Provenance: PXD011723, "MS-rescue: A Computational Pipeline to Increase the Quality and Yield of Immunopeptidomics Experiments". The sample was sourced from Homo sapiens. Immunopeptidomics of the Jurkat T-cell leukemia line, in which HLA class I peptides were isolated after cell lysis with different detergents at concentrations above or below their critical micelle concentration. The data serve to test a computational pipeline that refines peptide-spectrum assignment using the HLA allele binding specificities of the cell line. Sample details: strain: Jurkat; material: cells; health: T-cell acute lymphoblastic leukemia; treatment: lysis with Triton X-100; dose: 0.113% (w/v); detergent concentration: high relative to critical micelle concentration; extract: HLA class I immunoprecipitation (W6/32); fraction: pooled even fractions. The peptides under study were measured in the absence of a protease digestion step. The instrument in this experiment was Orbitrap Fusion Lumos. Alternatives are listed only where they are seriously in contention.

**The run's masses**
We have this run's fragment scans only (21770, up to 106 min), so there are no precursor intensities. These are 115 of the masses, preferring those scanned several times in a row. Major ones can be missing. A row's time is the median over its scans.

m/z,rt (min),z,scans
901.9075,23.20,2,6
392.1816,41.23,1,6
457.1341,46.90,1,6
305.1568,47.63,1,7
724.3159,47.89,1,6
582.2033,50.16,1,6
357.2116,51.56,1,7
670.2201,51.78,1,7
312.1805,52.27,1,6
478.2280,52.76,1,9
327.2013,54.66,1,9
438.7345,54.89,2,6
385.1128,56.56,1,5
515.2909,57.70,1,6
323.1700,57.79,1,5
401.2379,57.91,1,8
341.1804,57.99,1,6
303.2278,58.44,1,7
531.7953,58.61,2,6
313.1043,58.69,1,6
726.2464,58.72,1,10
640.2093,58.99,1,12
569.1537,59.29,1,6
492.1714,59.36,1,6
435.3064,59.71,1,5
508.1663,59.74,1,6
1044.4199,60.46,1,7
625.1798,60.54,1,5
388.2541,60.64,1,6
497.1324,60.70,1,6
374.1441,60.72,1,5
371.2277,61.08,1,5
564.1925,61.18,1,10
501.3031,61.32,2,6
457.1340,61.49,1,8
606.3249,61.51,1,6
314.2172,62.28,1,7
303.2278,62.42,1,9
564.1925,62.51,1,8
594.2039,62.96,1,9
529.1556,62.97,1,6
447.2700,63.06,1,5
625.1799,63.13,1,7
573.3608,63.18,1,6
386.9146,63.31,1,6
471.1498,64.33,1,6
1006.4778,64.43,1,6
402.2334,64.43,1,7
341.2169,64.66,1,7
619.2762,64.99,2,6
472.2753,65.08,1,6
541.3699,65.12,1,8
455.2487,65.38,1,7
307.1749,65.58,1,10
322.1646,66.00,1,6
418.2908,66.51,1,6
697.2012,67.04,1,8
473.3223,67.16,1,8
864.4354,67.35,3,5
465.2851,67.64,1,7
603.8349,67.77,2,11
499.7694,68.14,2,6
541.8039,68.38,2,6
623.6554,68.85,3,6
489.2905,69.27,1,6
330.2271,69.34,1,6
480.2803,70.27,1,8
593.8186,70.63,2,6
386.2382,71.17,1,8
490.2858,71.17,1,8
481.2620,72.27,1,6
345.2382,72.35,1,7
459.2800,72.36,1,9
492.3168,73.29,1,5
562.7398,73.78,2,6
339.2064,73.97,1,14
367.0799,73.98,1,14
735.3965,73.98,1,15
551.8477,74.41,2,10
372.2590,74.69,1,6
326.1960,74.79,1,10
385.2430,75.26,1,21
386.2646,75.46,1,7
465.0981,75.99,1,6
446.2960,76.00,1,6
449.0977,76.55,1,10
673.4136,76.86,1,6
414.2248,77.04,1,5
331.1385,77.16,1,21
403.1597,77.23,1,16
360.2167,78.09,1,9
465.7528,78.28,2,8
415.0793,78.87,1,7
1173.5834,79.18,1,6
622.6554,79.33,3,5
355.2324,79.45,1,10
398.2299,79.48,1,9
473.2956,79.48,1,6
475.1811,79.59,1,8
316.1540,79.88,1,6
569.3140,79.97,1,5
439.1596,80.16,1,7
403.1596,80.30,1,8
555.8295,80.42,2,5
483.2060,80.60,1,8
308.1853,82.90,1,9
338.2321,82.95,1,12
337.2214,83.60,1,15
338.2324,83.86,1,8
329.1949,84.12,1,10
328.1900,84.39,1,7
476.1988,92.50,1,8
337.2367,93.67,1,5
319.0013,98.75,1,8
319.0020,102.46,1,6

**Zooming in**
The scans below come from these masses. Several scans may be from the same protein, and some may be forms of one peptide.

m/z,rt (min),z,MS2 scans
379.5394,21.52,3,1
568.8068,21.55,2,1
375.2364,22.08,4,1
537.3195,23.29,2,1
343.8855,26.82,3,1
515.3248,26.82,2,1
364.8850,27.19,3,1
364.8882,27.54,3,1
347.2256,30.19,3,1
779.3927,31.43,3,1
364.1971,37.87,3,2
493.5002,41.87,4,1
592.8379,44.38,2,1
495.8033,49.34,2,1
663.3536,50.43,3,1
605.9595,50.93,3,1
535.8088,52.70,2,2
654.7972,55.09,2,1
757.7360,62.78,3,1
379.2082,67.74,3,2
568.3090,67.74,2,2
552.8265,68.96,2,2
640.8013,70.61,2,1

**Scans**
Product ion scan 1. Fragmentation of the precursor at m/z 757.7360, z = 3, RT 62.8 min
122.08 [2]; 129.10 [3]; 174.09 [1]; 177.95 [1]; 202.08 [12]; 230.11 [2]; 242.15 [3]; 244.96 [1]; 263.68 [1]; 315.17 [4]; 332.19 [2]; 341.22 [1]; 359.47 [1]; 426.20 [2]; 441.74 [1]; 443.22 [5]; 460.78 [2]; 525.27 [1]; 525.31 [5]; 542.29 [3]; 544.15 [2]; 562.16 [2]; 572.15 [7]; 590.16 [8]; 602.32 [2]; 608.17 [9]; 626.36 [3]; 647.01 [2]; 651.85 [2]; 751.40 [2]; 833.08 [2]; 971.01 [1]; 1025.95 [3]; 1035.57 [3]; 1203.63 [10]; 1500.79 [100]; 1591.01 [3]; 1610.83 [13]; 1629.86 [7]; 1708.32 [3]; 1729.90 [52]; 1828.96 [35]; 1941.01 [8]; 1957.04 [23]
What each peak is:
525.31	y5
626.36	y6 +T
1203.63	y11
602.32	y11²⁺
651.85	y12²⁺ +V
1500.79	y14 +PT
1729.90	y16 +TQ
1828.96	y17 +V
1957.04	y18 +Q
1035.57	y19²⁺ +L
202.08	b2 +SN
315.17	b3 +L
443.22	b4 +Q
542.29	b5 +V
1610.83	y15-H2O
426.20	b4-NH3
525.27	b5-NH3
174.09	a2
230.11	int TQ
242.15	int LQ
341.22	int LQV
Peptide: SNLQVTQPTVGMNFKTPRGPV
Confidence: 0.90

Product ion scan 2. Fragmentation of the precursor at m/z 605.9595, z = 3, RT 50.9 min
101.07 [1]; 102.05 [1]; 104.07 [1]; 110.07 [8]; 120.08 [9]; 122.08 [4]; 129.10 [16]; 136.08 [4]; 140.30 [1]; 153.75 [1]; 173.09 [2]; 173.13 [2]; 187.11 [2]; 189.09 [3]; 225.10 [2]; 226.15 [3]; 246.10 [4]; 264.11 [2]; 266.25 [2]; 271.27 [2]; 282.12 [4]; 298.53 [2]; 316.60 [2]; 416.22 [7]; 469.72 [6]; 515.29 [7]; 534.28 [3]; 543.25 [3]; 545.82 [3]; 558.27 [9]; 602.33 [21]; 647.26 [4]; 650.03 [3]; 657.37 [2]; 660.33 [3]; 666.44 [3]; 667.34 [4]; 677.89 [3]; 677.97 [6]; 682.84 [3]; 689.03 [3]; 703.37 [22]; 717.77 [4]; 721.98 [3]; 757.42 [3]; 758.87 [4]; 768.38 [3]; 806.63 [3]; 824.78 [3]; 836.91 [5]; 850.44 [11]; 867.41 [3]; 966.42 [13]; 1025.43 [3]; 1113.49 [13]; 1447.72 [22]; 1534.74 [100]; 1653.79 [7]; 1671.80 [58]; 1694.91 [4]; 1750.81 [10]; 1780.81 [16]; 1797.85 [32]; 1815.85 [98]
What each peak is:
173.09	y2 +PG
416.22	y4 +SR
515.29	y5 +V
602.33	y6 +S
703.37	y7 +T
850.44	y8 +F
1447.72	y12
1534.74	y13 +S
1671.80	y14 +H
282.12	b3 +GSH
966.42	b8
1113.49	b9 +F
758.87	y13-H2O²⁺
1653.79	y14-H2O
264.11	b3-H2O
1815.85	precursor
187.11	int SV
189.09	int TS
225.10	int SH
110.07	immonium H
120.08	immonium F
136.08	immonium Y
Peptide: GSHSMRYFFTSVSRPG
Confidence: 0.99

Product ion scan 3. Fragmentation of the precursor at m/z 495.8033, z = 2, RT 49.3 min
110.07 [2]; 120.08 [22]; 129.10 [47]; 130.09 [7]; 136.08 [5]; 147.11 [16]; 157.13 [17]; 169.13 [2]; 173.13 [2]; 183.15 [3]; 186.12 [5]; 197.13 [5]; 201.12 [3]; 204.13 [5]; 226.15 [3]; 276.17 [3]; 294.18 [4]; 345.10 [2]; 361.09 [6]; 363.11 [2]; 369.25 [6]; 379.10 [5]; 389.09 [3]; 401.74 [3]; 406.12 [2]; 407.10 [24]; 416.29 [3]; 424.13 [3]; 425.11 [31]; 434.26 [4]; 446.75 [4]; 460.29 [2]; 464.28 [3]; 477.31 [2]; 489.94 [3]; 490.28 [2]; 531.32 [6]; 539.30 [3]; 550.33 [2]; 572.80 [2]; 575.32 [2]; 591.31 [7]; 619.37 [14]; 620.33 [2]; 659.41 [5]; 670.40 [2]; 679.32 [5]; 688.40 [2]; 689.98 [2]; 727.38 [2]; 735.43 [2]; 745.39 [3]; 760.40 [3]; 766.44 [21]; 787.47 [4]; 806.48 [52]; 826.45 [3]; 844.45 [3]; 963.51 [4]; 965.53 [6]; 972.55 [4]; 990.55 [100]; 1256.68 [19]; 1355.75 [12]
What each peak is:
147.11	y1 +K
204.13	y2 +G
416.29	y4 +LV
531.32	y5 +D
659.41	y6 +K
806.48	y7 +F
575.32	b5
688.40	b6 +L
787.47	b7 +V
129.10	y1-H2O
130.09	y1-NH3
186.12	y2-H2O
157.13	a2
120.08	immonium F
Peptide: AIFKDLVGK
Confidence: 0.99

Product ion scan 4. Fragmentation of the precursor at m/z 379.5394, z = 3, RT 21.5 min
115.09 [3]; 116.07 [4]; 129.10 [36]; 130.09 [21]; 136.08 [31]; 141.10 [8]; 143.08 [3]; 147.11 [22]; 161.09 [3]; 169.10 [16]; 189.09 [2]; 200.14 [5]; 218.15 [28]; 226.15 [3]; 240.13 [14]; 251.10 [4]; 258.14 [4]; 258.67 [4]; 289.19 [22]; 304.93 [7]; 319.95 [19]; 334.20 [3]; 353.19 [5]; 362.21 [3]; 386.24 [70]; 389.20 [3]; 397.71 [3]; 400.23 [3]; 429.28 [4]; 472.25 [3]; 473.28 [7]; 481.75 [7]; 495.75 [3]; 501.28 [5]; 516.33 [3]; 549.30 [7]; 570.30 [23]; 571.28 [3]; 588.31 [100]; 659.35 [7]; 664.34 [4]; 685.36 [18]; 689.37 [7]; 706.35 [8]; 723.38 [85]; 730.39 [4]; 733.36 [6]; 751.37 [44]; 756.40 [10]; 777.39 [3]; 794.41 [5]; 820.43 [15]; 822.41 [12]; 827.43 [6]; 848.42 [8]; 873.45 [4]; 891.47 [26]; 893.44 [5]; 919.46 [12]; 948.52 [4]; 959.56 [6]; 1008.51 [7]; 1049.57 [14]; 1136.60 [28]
What each peak is:
147.11	y1 +K
218.15	y2 +A
289.19	y3 +A
386.24	y4 +P
549.30	y5 +Y
948.52	y8 +RKD
1049.57	y9 +T
189.09	b2 +ST
473.28	b4 +RK
588.31	b5 +D
751.37	b6 +Y
848.42	b7 +P
919.46	b8 +A
495.75	b9²⁺ +A
129.10	y1-H2O
130.09	y1-NH3
200.14	y2-H2O
570.30	b5-H2O
571.28	b5-NH3
733.36	b6-H2O
161.09	a2
723.38	a6
820.43	a7
891.47	a8
1136.60	precursor
115.09	int AA-CO
141.10	int PA-CO
143.08	int AA
169.10	int PA
240.13	int PAA
400.23	int RKD
501.28	int TRKD
136.08	immonium Y
Peptide: STRKDYPAAK
Confidence: 0.99

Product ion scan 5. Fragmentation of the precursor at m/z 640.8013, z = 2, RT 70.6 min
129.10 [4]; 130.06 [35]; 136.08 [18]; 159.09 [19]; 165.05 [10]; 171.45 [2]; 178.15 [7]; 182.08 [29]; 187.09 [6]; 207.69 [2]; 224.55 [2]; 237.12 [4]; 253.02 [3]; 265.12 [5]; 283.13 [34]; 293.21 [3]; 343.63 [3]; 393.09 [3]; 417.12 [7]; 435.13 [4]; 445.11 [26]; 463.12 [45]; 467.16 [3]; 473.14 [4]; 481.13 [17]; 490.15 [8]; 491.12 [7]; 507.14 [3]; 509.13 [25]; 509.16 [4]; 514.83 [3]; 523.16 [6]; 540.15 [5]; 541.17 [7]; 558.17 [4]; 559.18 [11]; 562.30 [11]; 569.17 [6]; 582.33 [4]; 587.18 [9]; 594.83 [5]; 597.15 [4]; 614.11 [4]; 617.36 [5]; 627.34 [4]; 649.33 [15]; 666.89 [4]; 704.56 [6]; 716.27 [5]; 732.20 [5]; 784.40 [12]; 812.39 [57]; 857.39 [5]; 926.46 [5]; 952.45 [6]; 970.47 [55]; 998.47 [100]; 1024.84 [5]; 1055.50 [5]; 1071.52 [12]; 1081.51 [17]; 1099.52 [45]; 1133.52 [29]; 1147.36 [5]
What each peak is:
182.08	y1 +Y
283.13	y2 +T
562.30	b4
649.33	b5 +S
812.39	b6 +Y
998.47	b7 +W
1099.52	b8 +T
265.12	y2-H2O
1081.51	b8-H2O
784.40	a6
1071.52	a8
136.08	immonium Y
159.09	immonium W
Peptide: YRIESYWTY
Confidence: 0.95

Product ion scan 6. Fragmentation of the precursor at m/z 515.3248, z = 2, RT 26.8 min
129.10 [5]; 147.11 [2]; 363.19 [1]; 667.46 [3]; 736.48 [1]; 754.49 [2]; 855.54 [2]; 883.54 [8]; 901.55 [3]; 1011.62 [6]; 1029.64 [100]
What each peak is:
147.11	y1 +K
363.19	y3 +SE
901.55	y8
667.46	b6
754.49	b7 +S
883.54	b8 +E
129.10	y1-H2O
736.48	b7-H2O
855.54	a8
1029.64	precursor
Peptide: KLRGIVSEK
Confidence: 0.99

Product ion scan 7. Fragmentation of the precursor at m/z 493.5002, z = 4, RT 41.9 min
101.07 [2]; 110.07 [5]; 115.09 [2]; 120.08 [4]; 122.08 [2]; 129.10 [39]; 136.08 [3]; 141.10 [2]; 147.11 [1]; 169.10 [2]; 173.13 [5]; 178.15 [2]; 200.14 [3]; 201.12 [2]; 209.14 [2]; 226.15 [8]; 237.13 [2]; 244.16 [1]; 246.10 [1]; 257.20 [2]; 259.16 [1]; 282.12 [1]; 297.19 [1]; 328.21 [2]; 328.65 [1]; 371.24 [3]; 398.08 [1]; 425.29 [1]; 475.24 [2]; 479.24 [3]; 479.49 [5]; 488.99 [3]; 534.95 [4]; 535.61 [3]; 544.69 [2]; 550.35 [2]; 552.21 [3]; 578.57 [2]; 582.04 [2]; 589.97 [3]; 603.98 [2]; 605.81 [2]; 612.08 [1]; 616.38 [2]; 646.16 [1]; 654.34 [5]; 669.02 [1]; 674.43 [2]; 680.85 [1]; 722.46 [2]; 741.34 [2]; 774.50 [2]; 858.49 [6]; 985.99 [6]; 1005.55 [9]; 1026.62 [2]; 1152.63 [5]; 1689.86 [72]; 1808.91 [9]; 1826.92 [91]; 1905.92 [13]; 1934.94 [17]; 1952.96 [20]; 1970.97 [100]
Against scan 2, this peptide measures about 155.12 Da heavier. The peaks in common include scan 2's b3. Shifted by that mass: scan 2's y2 to 328.21 (y3 here), y7 to 858.49 (y8 here), y8 to 1005.55 (y9 here), y13 to 1689.86 (y14 here), y14 to 1826.92 (y15 here).
What each peak is:
328.21	y3 +PGR-[Amidated]
858.49	y8
1005.55	y9 +F
1152.63	y10 +F
534.95	y13³⁺ +MRY
1689.86	y14 +S
1826.92	y15 +H
479.24	y16⁴⁺ +S
282.12	b3 +GSH
328.65	b6²⁺ +SMR
1808.91	y15-H2O
488.99	precursor-H2O⁴⁺
985.99	precursor²⁺
1970.97	precursor
110.07	immonium H
120.08	immonium F
136.08	immonium Y
479.49	y16⁴⁺+i
Peptide: GSHSMRYFFTSVSRPGR-[Amidated]
Confidence: 0.99

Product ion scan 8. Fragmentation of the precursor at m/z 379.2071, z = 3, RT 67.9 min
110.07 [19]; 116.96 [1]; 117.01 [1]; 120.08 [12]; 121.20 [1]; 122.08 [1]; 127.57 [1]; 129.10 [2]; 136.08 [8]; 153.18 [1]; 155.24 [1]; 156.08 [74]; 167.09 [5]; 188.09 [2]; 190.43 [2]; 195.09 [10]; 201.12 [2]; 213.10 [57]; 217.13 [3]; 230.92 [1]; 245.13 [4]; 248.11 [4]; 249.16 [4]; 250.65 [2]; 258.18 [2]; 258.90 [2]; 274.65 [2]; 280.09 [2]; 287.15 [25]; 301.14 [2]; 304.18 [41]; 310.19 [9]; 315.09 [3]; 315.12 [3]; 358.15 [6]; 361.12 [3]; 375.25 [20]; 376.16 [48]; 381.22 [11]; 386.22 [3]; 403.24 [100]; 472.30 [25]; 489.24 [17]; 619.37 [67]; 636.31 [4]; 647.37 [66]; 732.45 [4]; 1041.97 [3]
What each peak is:
156.08	y1 +H
213.10	y2 +G
376.16	y3 +Y
489.24	y4 +I
245.13	y4²⁺
636.31	y5 +F
304.18	b2 +FR
403.24	b3 +V
250.65	b4²⁺ +P
647.37	b5 +F
195.09	y2-H2O
358.15	y3-H2O
287.15	b2-NH3
386.22	b3-NH3
375.25	a3
619.37	a5
110.07	immonium H
120.08	immonium F
136.08	immonium Y
Peptide: FRVPFIYGH
Confidence: 0.99

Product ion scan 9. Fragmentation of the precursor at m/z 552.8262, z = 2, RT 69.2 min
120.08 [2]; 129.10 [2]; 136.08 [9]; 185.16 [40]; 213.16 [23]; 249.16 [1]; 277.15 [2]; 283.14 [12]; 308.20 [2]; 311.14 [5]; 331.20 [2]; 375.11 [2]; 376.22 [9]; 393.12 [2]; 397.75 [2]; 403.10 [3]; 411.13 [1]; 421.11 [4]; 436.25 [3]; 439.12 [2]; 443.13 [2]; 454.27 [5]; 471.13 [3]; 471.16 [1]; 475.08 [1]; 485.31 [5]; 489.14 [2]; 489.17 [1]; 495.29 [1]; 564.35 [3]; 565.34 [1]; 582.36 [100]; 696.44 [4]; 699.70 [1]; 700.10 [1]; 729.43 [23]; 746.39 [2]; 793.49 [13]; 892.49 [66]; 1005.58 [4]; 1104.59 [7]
What each peak is:
485.31	y4
582.36	y5 +P
729.43	y6 +F
892.49	y7 +Y
1005.58	y8 +I
213.16	b2 +VI
376.22	b3 +Y
129.10	y1-H2O
565.34	y5-NH3
185.16	a2
249.16	int IY-CO
277.15	int IY
283.14	int YF-CO
308.20	int PPL
311.14	int YF
436.25	int PPLQ
120.08	immonium F
136.08	immonium Y
Peptide: VIYFPPLQK
Confidence: 0.99

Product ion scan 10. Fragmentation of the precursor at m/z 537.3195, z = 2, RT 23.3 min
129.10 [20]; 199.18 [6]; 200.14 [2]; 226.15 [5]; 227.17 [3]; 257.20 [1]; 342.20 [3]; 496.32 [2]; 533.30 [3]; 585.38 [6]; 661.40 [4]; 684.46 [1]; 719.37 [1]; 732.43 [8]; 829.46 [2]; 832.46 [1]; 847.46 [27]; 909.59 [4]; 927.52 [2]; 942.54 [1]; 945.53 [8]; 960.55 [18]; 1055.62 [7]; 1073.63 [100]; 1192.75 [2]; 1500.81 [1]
What each peak is:
533.30	y4
661.40	y5 +K
732.43	y6 +A
847.46	y7 +D
960.55	y8 +L
227.17	b2 +IL
342.20	b3 +D
927.52	b8
129.10	y1-H2O
829.46	y7-H2O
942.54	y8-H2O
199.18	a2
1073.63	precursor
Peptide: ILDAKTREK
Confidence: 0.99

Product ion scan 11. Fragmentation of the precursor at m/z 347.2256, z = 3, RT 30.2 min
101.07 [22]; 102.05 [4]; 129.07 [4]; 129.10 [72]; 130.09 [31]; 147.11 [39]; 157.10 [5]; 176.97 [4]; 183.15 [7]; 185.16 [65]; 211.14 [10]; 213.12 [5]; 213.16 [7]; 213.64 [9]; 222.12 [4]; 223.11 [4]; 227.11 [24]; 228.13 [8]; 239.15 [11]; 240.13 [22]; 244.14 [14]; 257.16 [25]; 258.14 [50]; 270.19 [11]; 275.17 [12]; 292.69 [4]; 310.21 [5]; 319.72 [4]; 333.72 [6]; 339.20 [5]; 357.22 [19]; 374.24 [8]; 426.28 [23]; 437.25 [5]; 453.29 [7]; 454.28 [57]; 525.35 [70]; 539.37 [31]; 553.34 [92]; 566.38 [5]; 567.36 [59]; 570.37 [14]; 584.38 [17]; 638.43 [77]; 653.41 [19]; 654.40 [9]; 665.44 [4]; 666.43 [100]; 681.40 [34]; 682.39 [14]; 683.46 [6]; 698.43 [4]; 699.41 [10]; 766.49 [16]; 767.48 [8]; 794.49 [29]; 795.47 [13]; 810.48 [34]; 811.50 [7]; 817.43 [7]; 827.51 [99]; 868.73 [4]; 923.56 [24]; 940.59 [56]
What each peak is:
147.11	y1 +K
275.17	y2 +Q
374.24	y3 +V
584.38	y5 +PI
292.69	y5²⁺
827.51	y7 +SR
940.59	y8 +I
213.16	b2 +VI
553.34	b5 +SRP
666.43	b6 +I
333.72	b6²⁺
129.10	y1-H2O
130.09	y1-NH3
257.16	y2-H2O
258.14	y2-NH3
810.48	y7-NH3
923.56	y8-NH3
185.16	a2
525.35	a5
638.43	a6
183.15	int PI-CO
211.14	int PI
228.13	int VQ
244.14	int SR
310.21	int PIV
357.22	int ISR
454.28	int ISRP
101.07	immonium Q
Peptide: VISRPIVQK
Confidence: 0.99

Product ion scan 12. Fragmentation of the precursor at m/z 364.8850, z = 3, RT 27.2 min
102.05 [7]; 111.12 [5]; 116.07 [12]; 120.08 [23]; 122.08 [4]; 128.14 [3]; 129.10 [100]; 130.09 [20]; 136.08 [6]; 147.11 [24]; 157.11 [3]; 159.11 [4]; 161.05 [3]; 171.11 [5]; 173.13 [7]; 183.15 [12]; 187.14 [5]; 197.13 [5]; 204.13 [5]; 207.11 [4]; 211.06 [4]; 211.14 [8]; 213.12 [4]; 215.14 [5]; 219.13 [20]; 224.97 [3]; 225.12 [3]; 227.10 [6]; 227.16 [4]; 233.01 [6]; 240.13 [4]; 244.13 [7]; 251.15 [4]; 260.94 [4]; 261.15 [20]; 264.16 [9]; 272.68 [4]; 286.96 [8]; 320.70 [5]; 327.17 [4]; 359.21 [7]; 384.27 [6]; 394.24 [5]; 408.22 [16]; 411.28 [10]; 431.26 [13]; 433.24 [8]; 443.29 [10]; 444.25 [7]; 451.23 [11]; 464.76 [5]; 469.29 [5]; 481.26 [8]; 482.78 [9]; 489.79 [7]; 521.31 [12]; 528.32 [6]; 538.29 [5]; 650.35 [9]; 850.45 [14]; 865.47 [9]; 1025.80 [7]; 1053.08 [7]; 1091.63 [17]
What each peak is:
147.11	y1 +K
261.15	y2 +N
408.22	y3 +F
521.31	y4 +I
650.35	y5 +E
865.47	y7 +SK
433.24	y7²⁺
482.78	y8²⁺ +V
443.29	b4
129.10	y1-H2O
130.09	y1-NH3
244.13	y2-NH3
211.14	b2-NH3
464.76	b8-H2O²⁺
444.25	int VSKE
102.05	immonium E
120.08	immonium F
Peptide: KVSKEIFNK
Confidence: 0.99

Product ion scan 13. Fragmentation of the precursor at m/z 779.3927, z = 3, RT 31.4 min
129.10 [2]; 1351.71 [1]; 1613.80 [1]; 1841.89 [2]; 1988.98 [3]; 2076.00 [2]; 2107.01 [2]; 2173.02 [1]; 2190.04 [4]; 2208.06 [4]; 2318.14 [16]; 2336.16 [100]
What each peak is:
2107.01	y19
2208.06	y20 +T
1351.71	b13
1613.80	b15 +FD
1841.89	b17 +EV
1988.98	b18 +F
2076.00	b19 +S
2190.04	b20 +N
129.10	y1-H2O
2173.02	b20-NH3
2336.16	precursor
Peptide: KTYSRKGGNGSSKFDEVFSNK
Confidence: 0.90

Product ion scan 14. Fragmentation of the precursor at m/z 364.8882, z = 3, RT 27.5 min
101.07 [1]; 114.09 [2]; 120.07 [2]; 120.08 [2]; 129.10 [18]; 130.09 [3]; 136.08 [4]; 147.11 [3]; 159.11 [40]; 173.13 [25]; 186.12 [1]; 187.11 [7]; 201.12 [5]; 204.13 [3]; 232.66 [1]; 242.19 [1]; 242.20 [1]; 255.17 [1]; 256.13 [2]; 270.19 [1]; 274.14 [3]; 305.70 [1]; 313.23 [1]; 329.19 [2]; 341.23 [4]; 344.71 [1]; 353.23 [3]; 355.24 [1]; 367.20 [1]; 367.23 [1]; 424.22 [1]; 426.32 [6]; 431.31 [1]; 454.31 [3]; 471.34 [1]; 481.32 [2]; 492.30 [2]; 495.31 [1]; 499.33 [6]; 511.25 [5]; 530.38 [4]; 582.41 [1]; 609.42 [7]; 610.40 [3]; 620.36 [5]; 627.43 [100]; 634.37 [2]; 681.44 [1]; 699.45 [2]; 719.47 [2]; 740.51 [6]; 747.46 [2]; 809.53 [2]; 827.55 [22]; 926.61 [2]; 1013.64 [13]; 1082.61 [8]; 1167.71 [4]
What each peak is:
147.11	y1 +K
204.13	y2 +G
367.20	y3 +Y
424.22	y4 +G
511.25	y5 +S
256.13	y5²⁺
270.19	b2 +RI
341.23	b3 +A
454.31	b4 +L
582.41	b5 +K
129.10	y1-H2O
130.09	y1-NH3
186.12	y2-H2O
187.11	y2-NH3
242.20	a2
313.23	a3
426.32	a4
136.08	immonium Y
Peptide: RIALKSGYGK
Confidence: 0.90

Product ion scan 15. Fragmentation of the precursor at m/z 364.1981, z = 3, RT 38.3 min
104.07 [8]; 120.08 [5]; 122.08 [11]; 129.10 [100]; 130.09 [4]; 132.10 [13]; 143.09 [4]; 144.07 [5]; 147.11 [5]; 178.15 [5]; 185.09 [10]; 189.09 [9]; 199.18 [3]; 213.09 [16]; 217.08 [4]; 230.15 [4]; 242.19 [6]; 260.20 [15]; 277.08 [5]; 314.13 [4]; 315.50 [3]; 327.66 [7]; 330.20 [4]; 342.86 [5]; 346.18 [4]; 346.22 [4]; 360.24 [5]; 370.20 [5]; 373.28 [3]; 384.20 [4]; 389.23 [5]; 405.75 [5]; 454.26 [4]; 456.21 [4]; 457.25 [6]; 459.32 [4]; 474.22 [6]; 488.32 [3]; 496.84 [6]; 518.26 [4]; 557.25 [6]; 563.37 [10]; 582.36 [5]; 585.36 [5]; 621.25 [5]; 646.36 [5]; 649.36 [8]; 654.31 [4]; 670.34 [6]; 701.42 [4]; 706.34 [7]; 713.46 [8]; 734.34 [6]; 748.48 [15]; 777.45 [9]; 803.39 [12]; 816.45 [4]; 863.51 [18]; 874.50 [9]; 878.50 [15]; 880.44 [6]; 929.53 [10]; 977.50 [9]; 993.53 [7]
What each peak is:
132.10	y1 +L
260.20	y2 +K
373.28	y3 +L
649.36	y5 +EM[Oxidation]
777.45	y6 +K
389.23	y6²⁺
878.50	y7 +T
993.53	y8 +D
213.09	b2 +PD
314.13	b3 +T
242.19	y2-H2O
585.36	y5-CH4SO
713.46	y6-CH4SO
929.53	y8-CH4SO
654.31	b6-CH4SO
185.09	a2
342.86	precursor-CH4SO³⁺
474.22	int DTKE
518.26	int KEM[Oxidation]L
Peptide: PDTKEM[Oxidation]LKL
Confidence: 0.99

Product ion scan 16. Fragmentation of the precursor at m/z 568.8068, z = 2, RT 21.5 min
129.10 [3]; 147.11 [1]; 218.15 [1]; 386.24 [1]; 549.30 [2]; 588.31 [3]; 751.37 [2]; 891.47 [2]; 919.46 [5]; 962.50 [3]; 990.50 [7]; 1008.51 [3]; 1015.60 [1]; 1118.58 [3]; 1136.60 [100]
Same neutral mass as scan 4, in a different charge state and at about the same time. Recurring here: scan 4's b5, b6, b8, y1, y2, y4 and y5.
What each peak is:
147.11	y1 +K
218.15	y2 +A
386.24	y4 +PA
549.30	y5 +Y
588.31	b5
751.37	b6 +Y
919.46	b8 +PA
990.50	b9 +A
129.10	y1-H2O
891.47	a8
962.50	a9
1136.60	precursor
Peptide: STRKDYPAAK
Confidence: 0.90

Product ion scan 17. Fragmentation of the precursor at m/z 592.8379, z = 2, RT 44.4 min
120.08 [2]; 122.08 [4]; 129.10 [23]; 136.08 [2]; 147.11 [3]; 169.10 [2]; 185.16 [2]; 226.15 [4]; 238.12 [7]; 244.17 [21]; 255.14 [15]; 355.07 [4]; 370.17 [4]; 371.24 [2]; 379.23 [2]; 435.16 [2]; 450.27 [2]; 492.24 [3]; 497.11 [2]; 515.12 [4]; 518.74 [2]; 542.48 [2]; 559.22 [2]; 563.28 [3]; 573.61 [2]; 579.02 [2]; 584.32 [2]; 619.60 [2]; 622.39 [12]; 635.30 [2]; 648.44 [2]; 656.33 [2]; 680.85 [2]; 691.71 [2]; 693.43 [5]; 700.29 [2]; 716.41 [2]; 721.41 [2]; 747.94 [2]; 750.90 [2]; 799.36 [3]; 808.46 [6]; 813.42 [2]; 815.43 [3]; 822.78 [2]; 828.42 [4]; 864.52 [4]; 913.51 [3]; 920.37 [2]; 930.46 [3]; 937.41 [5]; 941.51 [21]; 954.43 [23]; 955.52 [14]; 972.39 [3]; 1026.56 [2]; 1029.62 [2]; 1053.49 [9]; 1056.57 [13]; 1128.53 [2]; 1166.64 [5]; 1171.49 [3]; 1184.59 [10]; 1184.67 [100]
What each peak is:
147.11	y1 +K
244.17	y2 +P
622.39	y6
693.43	y7 +A
808.46	y8 +D
955.52	y9 +F
1056.57	y10 +T
492.24	b4
563.28	b5 +A
828.42	b8 +PPA
941.51	b9 +L
129.10	y1-H2O
226.15	y2-H2O
913.51	a9
584.32	precursor-NH3²⁺
1184.67	precursor
379.23	int PPAL
120.08	immonium F
Peptide: KTFDAPPALPK
Confidence: 0.99

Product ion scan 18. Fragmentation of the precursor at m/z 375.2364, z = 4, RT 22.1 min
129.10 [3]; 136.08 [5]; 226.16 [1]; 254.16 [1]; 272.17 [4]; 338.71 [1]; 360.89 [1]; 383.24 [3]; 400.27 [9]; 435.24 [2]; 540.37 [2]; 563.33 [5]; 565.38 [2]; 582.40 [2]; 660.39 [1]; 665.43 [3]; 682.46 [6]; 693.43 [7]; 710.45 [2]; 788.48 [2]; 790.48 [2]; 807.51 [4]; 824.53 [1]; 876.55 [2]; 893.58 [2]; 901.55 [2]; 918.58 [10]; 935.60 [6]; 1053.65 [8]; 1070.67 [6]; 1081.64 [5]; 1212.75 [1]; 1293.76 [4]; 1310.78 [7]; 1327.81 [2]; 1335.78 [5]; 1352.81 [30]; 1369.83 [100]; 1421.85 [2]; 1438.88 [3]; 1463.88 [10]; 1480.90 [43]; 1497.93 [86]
What each peak is:
400.27	y3 +PRK
563.33	y4 +Y
788.48	y6 +PK
582.40	b4
710.45	b5 +Q
807.51	b6 +P
935.60	b7 +K
129.10	y1-H2O
383.24	y3-NH3
565.38	b4-NH3
693.43	b5-NH3
790.48	b6-NH3
918.58	b7-NH3
1081.64	b8-NH3
682.46	a5
1497.93	precursor
136.08	immonium Y
Peptide: RLRRQPKYPRK
Confidence: 0.99

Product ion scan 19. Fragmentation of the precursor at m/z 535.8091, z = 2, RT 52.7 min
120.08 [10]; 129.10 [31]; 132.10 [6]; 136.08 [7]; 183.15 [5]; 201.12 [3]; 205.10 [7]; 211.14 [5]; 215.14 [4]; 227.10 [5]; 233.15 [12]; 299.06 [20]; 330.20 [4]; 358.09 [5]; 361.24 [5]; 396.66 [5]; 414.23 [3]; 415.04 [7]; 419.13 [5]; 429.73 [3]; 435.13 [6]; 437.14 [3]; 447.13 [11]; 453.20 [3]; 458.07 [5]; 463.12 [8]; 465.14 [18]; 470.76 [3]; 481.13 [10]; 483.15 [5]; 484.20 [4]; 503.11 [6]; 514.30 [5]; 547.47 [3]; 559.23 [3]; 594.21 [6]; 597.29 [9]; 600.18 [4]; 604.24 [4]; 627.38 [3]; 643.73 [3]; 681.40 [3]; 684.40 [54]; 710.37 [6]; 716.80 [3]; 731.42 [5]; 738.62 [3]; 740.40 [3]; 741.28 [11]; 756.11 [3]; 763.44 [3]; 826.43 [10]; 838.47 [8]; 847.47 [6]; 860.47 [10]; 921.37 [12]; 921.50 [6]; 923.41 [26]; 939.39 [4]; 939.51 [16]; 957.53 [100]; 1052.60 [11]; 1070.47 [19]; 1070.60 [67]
What each peak is:
132.10	y1 +L
233.15	y2 +T
361.24	y3 +K
731.42	y6 +QEI
860.47	y7 +E
957.53	y8 +P
211.14	b2 +LP
597.29	b5 +EQE
710.37	b6 +I
838.47	b7 +K
939.51	b8 +T
215.14	y2-H2O
470.76	y8-NH3²⁺
921.50	b8-H2O
183.15	a2
1070.60	precursor
484.20	int PEQE
Peptide: LPEQEIKTL
Confidence: 0.99
Looks chimeric with: FPEDHDPTI (2+, m/z 535.74): y3 330.20, b6 741.28, y8 923.41, b8 939.39

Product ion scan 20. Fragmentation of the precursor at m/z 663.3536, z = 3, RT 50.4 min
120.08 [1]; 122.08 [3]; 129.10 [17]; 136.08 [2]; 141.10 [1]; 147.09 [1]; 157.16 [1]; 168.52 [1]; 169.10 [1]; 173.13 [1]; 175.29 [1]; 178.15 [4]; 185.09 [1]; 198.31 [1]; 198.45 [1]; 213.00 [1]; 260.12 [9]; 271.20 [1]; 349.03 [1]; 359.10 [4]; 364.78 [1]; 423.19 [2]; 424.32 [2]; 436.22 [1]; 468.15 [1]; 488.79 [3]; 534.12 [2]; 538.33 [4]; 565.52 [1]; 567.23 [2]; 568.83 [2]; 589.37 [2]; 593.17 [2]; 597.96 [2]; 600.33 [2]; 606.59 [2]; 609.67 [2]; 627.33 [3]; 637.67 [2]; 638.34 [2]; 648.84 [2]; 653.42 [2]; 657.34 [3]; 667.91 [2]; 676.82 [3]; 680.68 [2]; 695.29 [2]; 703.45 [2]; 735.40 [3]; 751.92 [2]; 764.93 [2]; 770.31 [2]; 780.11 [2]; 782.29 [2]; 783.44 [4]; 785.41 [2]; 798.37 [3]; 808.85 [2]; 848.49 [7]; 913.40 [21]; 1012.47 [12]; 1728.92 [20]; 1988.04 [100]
What each peak is:
260.12	y3 +PSG
423.19	y4 +Y
735.40	y7 +IKA
848.49	y8 +I
488.79	y9²⁺ +K
538.33	y10²⁺ +V
798.37	b7
913.40	b8 +D
1012.47	b9 +V
627.33	b11²⁺ +KI
783.44	b14²⁺ +IKA
1728.92	b15 +Y
657.34	precursor-H2O³⁺
1988.04	precursor
136.08	immonium Y
Peptide: SQDRPVDDVKIIKAYPSG
Confidence: 0.90

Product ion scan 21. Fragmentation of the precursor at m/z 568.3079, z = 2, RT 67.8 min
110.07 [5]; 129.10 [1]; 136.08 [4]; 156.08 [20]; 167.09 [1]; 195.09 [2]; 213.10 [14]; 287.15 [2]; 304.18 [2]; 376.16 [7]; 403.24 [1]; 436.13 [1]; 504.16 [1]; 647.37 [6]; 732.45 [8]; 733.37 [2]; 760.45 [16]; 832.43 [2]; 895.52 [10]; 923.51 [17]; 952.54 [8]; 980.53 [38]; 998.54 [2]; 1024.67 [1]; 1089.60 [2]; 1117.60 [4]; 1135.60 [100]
The same neutral mass as scan 8, in a different charge state and at about the same time. The peaks in common include that scan's b2, b3, b5, y1, y2 and y3.
What each peak is:
156.08	y1 +H
213.10	y2 +G
376.16	y3 +Y
733.37	y6 +PFI
832.43	y7 +V
304.18	b2 +FR
403.24	b3 +V
647.37	b5 +PF
760.45	b6 +I
923.51	b7 +Y
980.53	b8 +G
195.09	y2-H2O
287.15	b2-NH3
732.45	a6
895.52	a7
952.54	a8
1135.60	precursor
110.07	immonium H
136.08	immonium Y
Peptide: FRVPFIYGH
Confidence: 0.99

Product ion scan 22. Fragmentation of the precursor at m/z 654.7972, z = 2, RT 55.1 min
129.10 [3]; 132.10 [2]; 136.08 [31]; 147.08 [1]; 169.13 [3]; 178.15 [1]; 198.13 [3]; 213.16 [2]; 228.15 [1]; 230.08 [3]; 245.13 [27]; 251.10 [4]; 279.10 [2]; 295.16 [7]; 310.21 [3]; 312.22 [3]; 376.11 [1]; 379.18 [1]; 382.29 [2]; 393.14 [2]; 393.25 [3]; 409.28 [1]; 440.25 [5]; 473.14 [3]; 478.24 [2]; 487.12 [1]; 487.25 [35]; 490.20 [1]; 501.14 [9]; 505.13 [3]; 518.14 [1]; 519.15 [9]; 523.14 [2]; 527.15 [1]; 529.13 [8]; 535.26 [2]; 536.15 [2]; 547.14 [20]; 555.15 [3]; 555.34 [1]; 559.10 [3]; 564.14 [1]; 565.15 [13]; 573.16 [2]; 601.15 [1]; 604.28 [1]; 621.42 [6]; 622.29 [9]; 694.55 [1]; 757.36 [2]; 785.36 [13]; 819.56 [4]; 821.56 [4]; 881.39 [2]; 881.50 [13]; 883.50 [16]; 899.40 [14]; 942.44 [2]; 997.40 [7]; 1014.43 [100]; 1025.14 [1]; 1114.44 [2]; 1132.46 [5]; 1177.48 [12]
What each peak is:
132.10	y1 +L
295.16	y2 +Y
228.15	b2 +AR
478.24	b4 +YS
535.26	b5 +G
622.29	b6 +S
785.36	b7 +Y
899.40	b8 +N
1014.43	b9 +D
1177.48	b10 +Y
604.28	b6-H2O
881.39	b8-H2O
997.40	b9-NH3
757.36	a7
230.08	int ND
251.10	int YS
279.10	int DY
393.14	int YND
136.08	immonium Y
Peptide: ARYSGSYNDYL
Confidence: 0.99

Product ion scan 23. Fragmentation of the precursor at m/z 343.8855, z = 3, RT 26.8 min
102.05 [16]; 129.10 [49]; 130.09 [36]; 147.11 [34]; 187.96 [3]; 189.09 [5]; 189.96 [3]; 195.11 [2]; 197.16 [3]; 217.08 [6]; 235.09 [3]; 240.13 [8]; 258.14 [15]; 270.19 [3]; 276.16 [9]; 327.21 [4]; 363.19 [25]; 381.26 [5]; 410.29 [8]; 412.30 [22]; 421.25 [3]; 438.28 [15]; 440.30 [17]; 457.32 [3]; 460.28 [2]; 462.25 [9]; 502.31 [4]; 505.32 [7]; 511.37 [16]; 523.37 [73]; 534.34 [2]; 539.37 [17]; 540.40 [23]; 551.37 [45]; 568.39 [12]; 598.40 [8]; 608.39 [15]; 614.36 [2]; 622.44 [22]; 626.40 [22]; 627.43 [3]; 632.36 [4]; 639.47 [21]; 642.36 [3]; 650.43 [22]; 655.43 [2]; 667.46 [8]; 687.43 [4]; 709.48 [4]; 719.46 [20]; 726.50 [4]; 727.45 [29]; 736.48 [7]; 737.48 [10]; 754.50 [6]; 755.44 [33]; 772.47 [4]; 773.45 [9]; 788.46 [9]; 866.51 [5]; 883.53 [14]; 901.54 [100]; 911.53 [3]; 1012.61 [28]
Same neutral mass as scan 6, in a different charge state and at about the same time. Shared peaks include scan 6's b6, b7, b8, y1, y3 and y8.
What each peak is:
147.11	y1 +K
276.16	y2 +E
363.19	y3 +S
462.25	y4 +V
632.36	y6 +GI
788.46	y7 +R
901.54	y8 +L
568.39	b5
667.46	b6 +V
754.50	b7 +S
883.53	b8 +E
129.10	y1-H2O
130.09	y1-NH3
258.14	y2-H2O
381.26	b3-NH3
438.28	b4-NH3
551.37	b5-NH3
650.43	b6-NH3
736.48	b7-H2O
866.51	b8-NH3
639.47	a6
726.50	a7
189.09	int SE-CO
217.08	int SE
270.19	int LR
327.21	int LRG
440.30	int LRGI
102.05	immonium E
Peptide: KLRGIVSEK
Confidence: 0.99

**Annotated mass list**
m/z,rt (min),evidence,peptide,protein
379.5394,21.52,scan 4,STRKDYPAAK,MYC
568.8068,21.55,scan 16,STRKDYPAAK,MYC
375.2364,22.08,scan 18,RLRRQPKYPRK,RPL23A
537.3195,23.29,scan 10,ILDAKTREK,TECR
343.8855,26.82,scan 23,KLRGIVSEK,CENPE
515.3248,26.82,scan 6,KLRGIVSEK,CENPE
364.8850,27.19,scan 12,KVSKEIFNK,EXOSC5
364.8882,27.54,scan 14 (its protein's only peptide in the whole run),RIALKSGYGK,FRG1 (rests on one peptide)
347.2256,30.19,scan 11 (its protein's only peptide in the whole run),VISRPIVQK,KIAA1958 (rests on one peptide)
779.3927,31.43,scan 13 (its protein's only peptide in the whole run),KTYSRKGGNGSSKFDEVFSNK,WAPL (rests on one peptide)
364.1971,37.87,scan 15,PDTKEM[Oxidation]LKL,RPS17
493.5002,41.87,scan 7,GSHSMRYFFTSVSRPGR-[Amidated],HLA-A
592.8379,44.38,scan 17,KTFDAPPALPK,PTTG1
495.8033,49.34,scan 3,AIFKDLVGK,KIF20B
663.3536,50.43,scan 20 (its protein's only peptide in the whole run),SQDRPVDDVKIIKAYPSG,PPIL1 (rests on one peptide)
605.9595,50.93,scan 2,GSHSMRYFFTSVSRPG,HLA-A
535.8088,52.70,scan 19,LPEQEIKTL,RANBP1
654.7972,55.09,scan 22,ARYSGSYNDYL,RBM14
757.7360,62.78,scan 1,SNLQVTQPTVGMNFKTPRGPV,RPS17
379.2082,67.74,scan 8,FRVPFIYGH,TECR
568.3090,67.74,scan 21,FRVPFIYGH,TECR
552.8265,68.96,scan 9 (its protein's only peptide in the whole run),VIYFPPLQK,ATP2C1 (rests on one peptide)
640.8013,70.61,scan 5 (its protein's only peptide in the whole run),YRIESYWTY,ERLEC1 (rests on one peptide)

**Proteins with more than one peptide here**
- Scans 1 and 15: 2 peptides of Small ribosomal subunit protein eS17 (RPS17, P08708). These scans cover residues 100-108 and 115-135 of its 135 residues.
- Scans 2 and 7: 2 peptides of HLA class I histocompatibility antigen, A alpha chain (HLA-A, P04439). These scans cover residues 25-41 of its 365 residues.
- Scans 8, 10 and 21: 2 peptides of Very-long-chain enoyl-CoA reductase (TECR, Q9NZ01). These scans cover residues 8-16 and 107-115 of its 308 residues.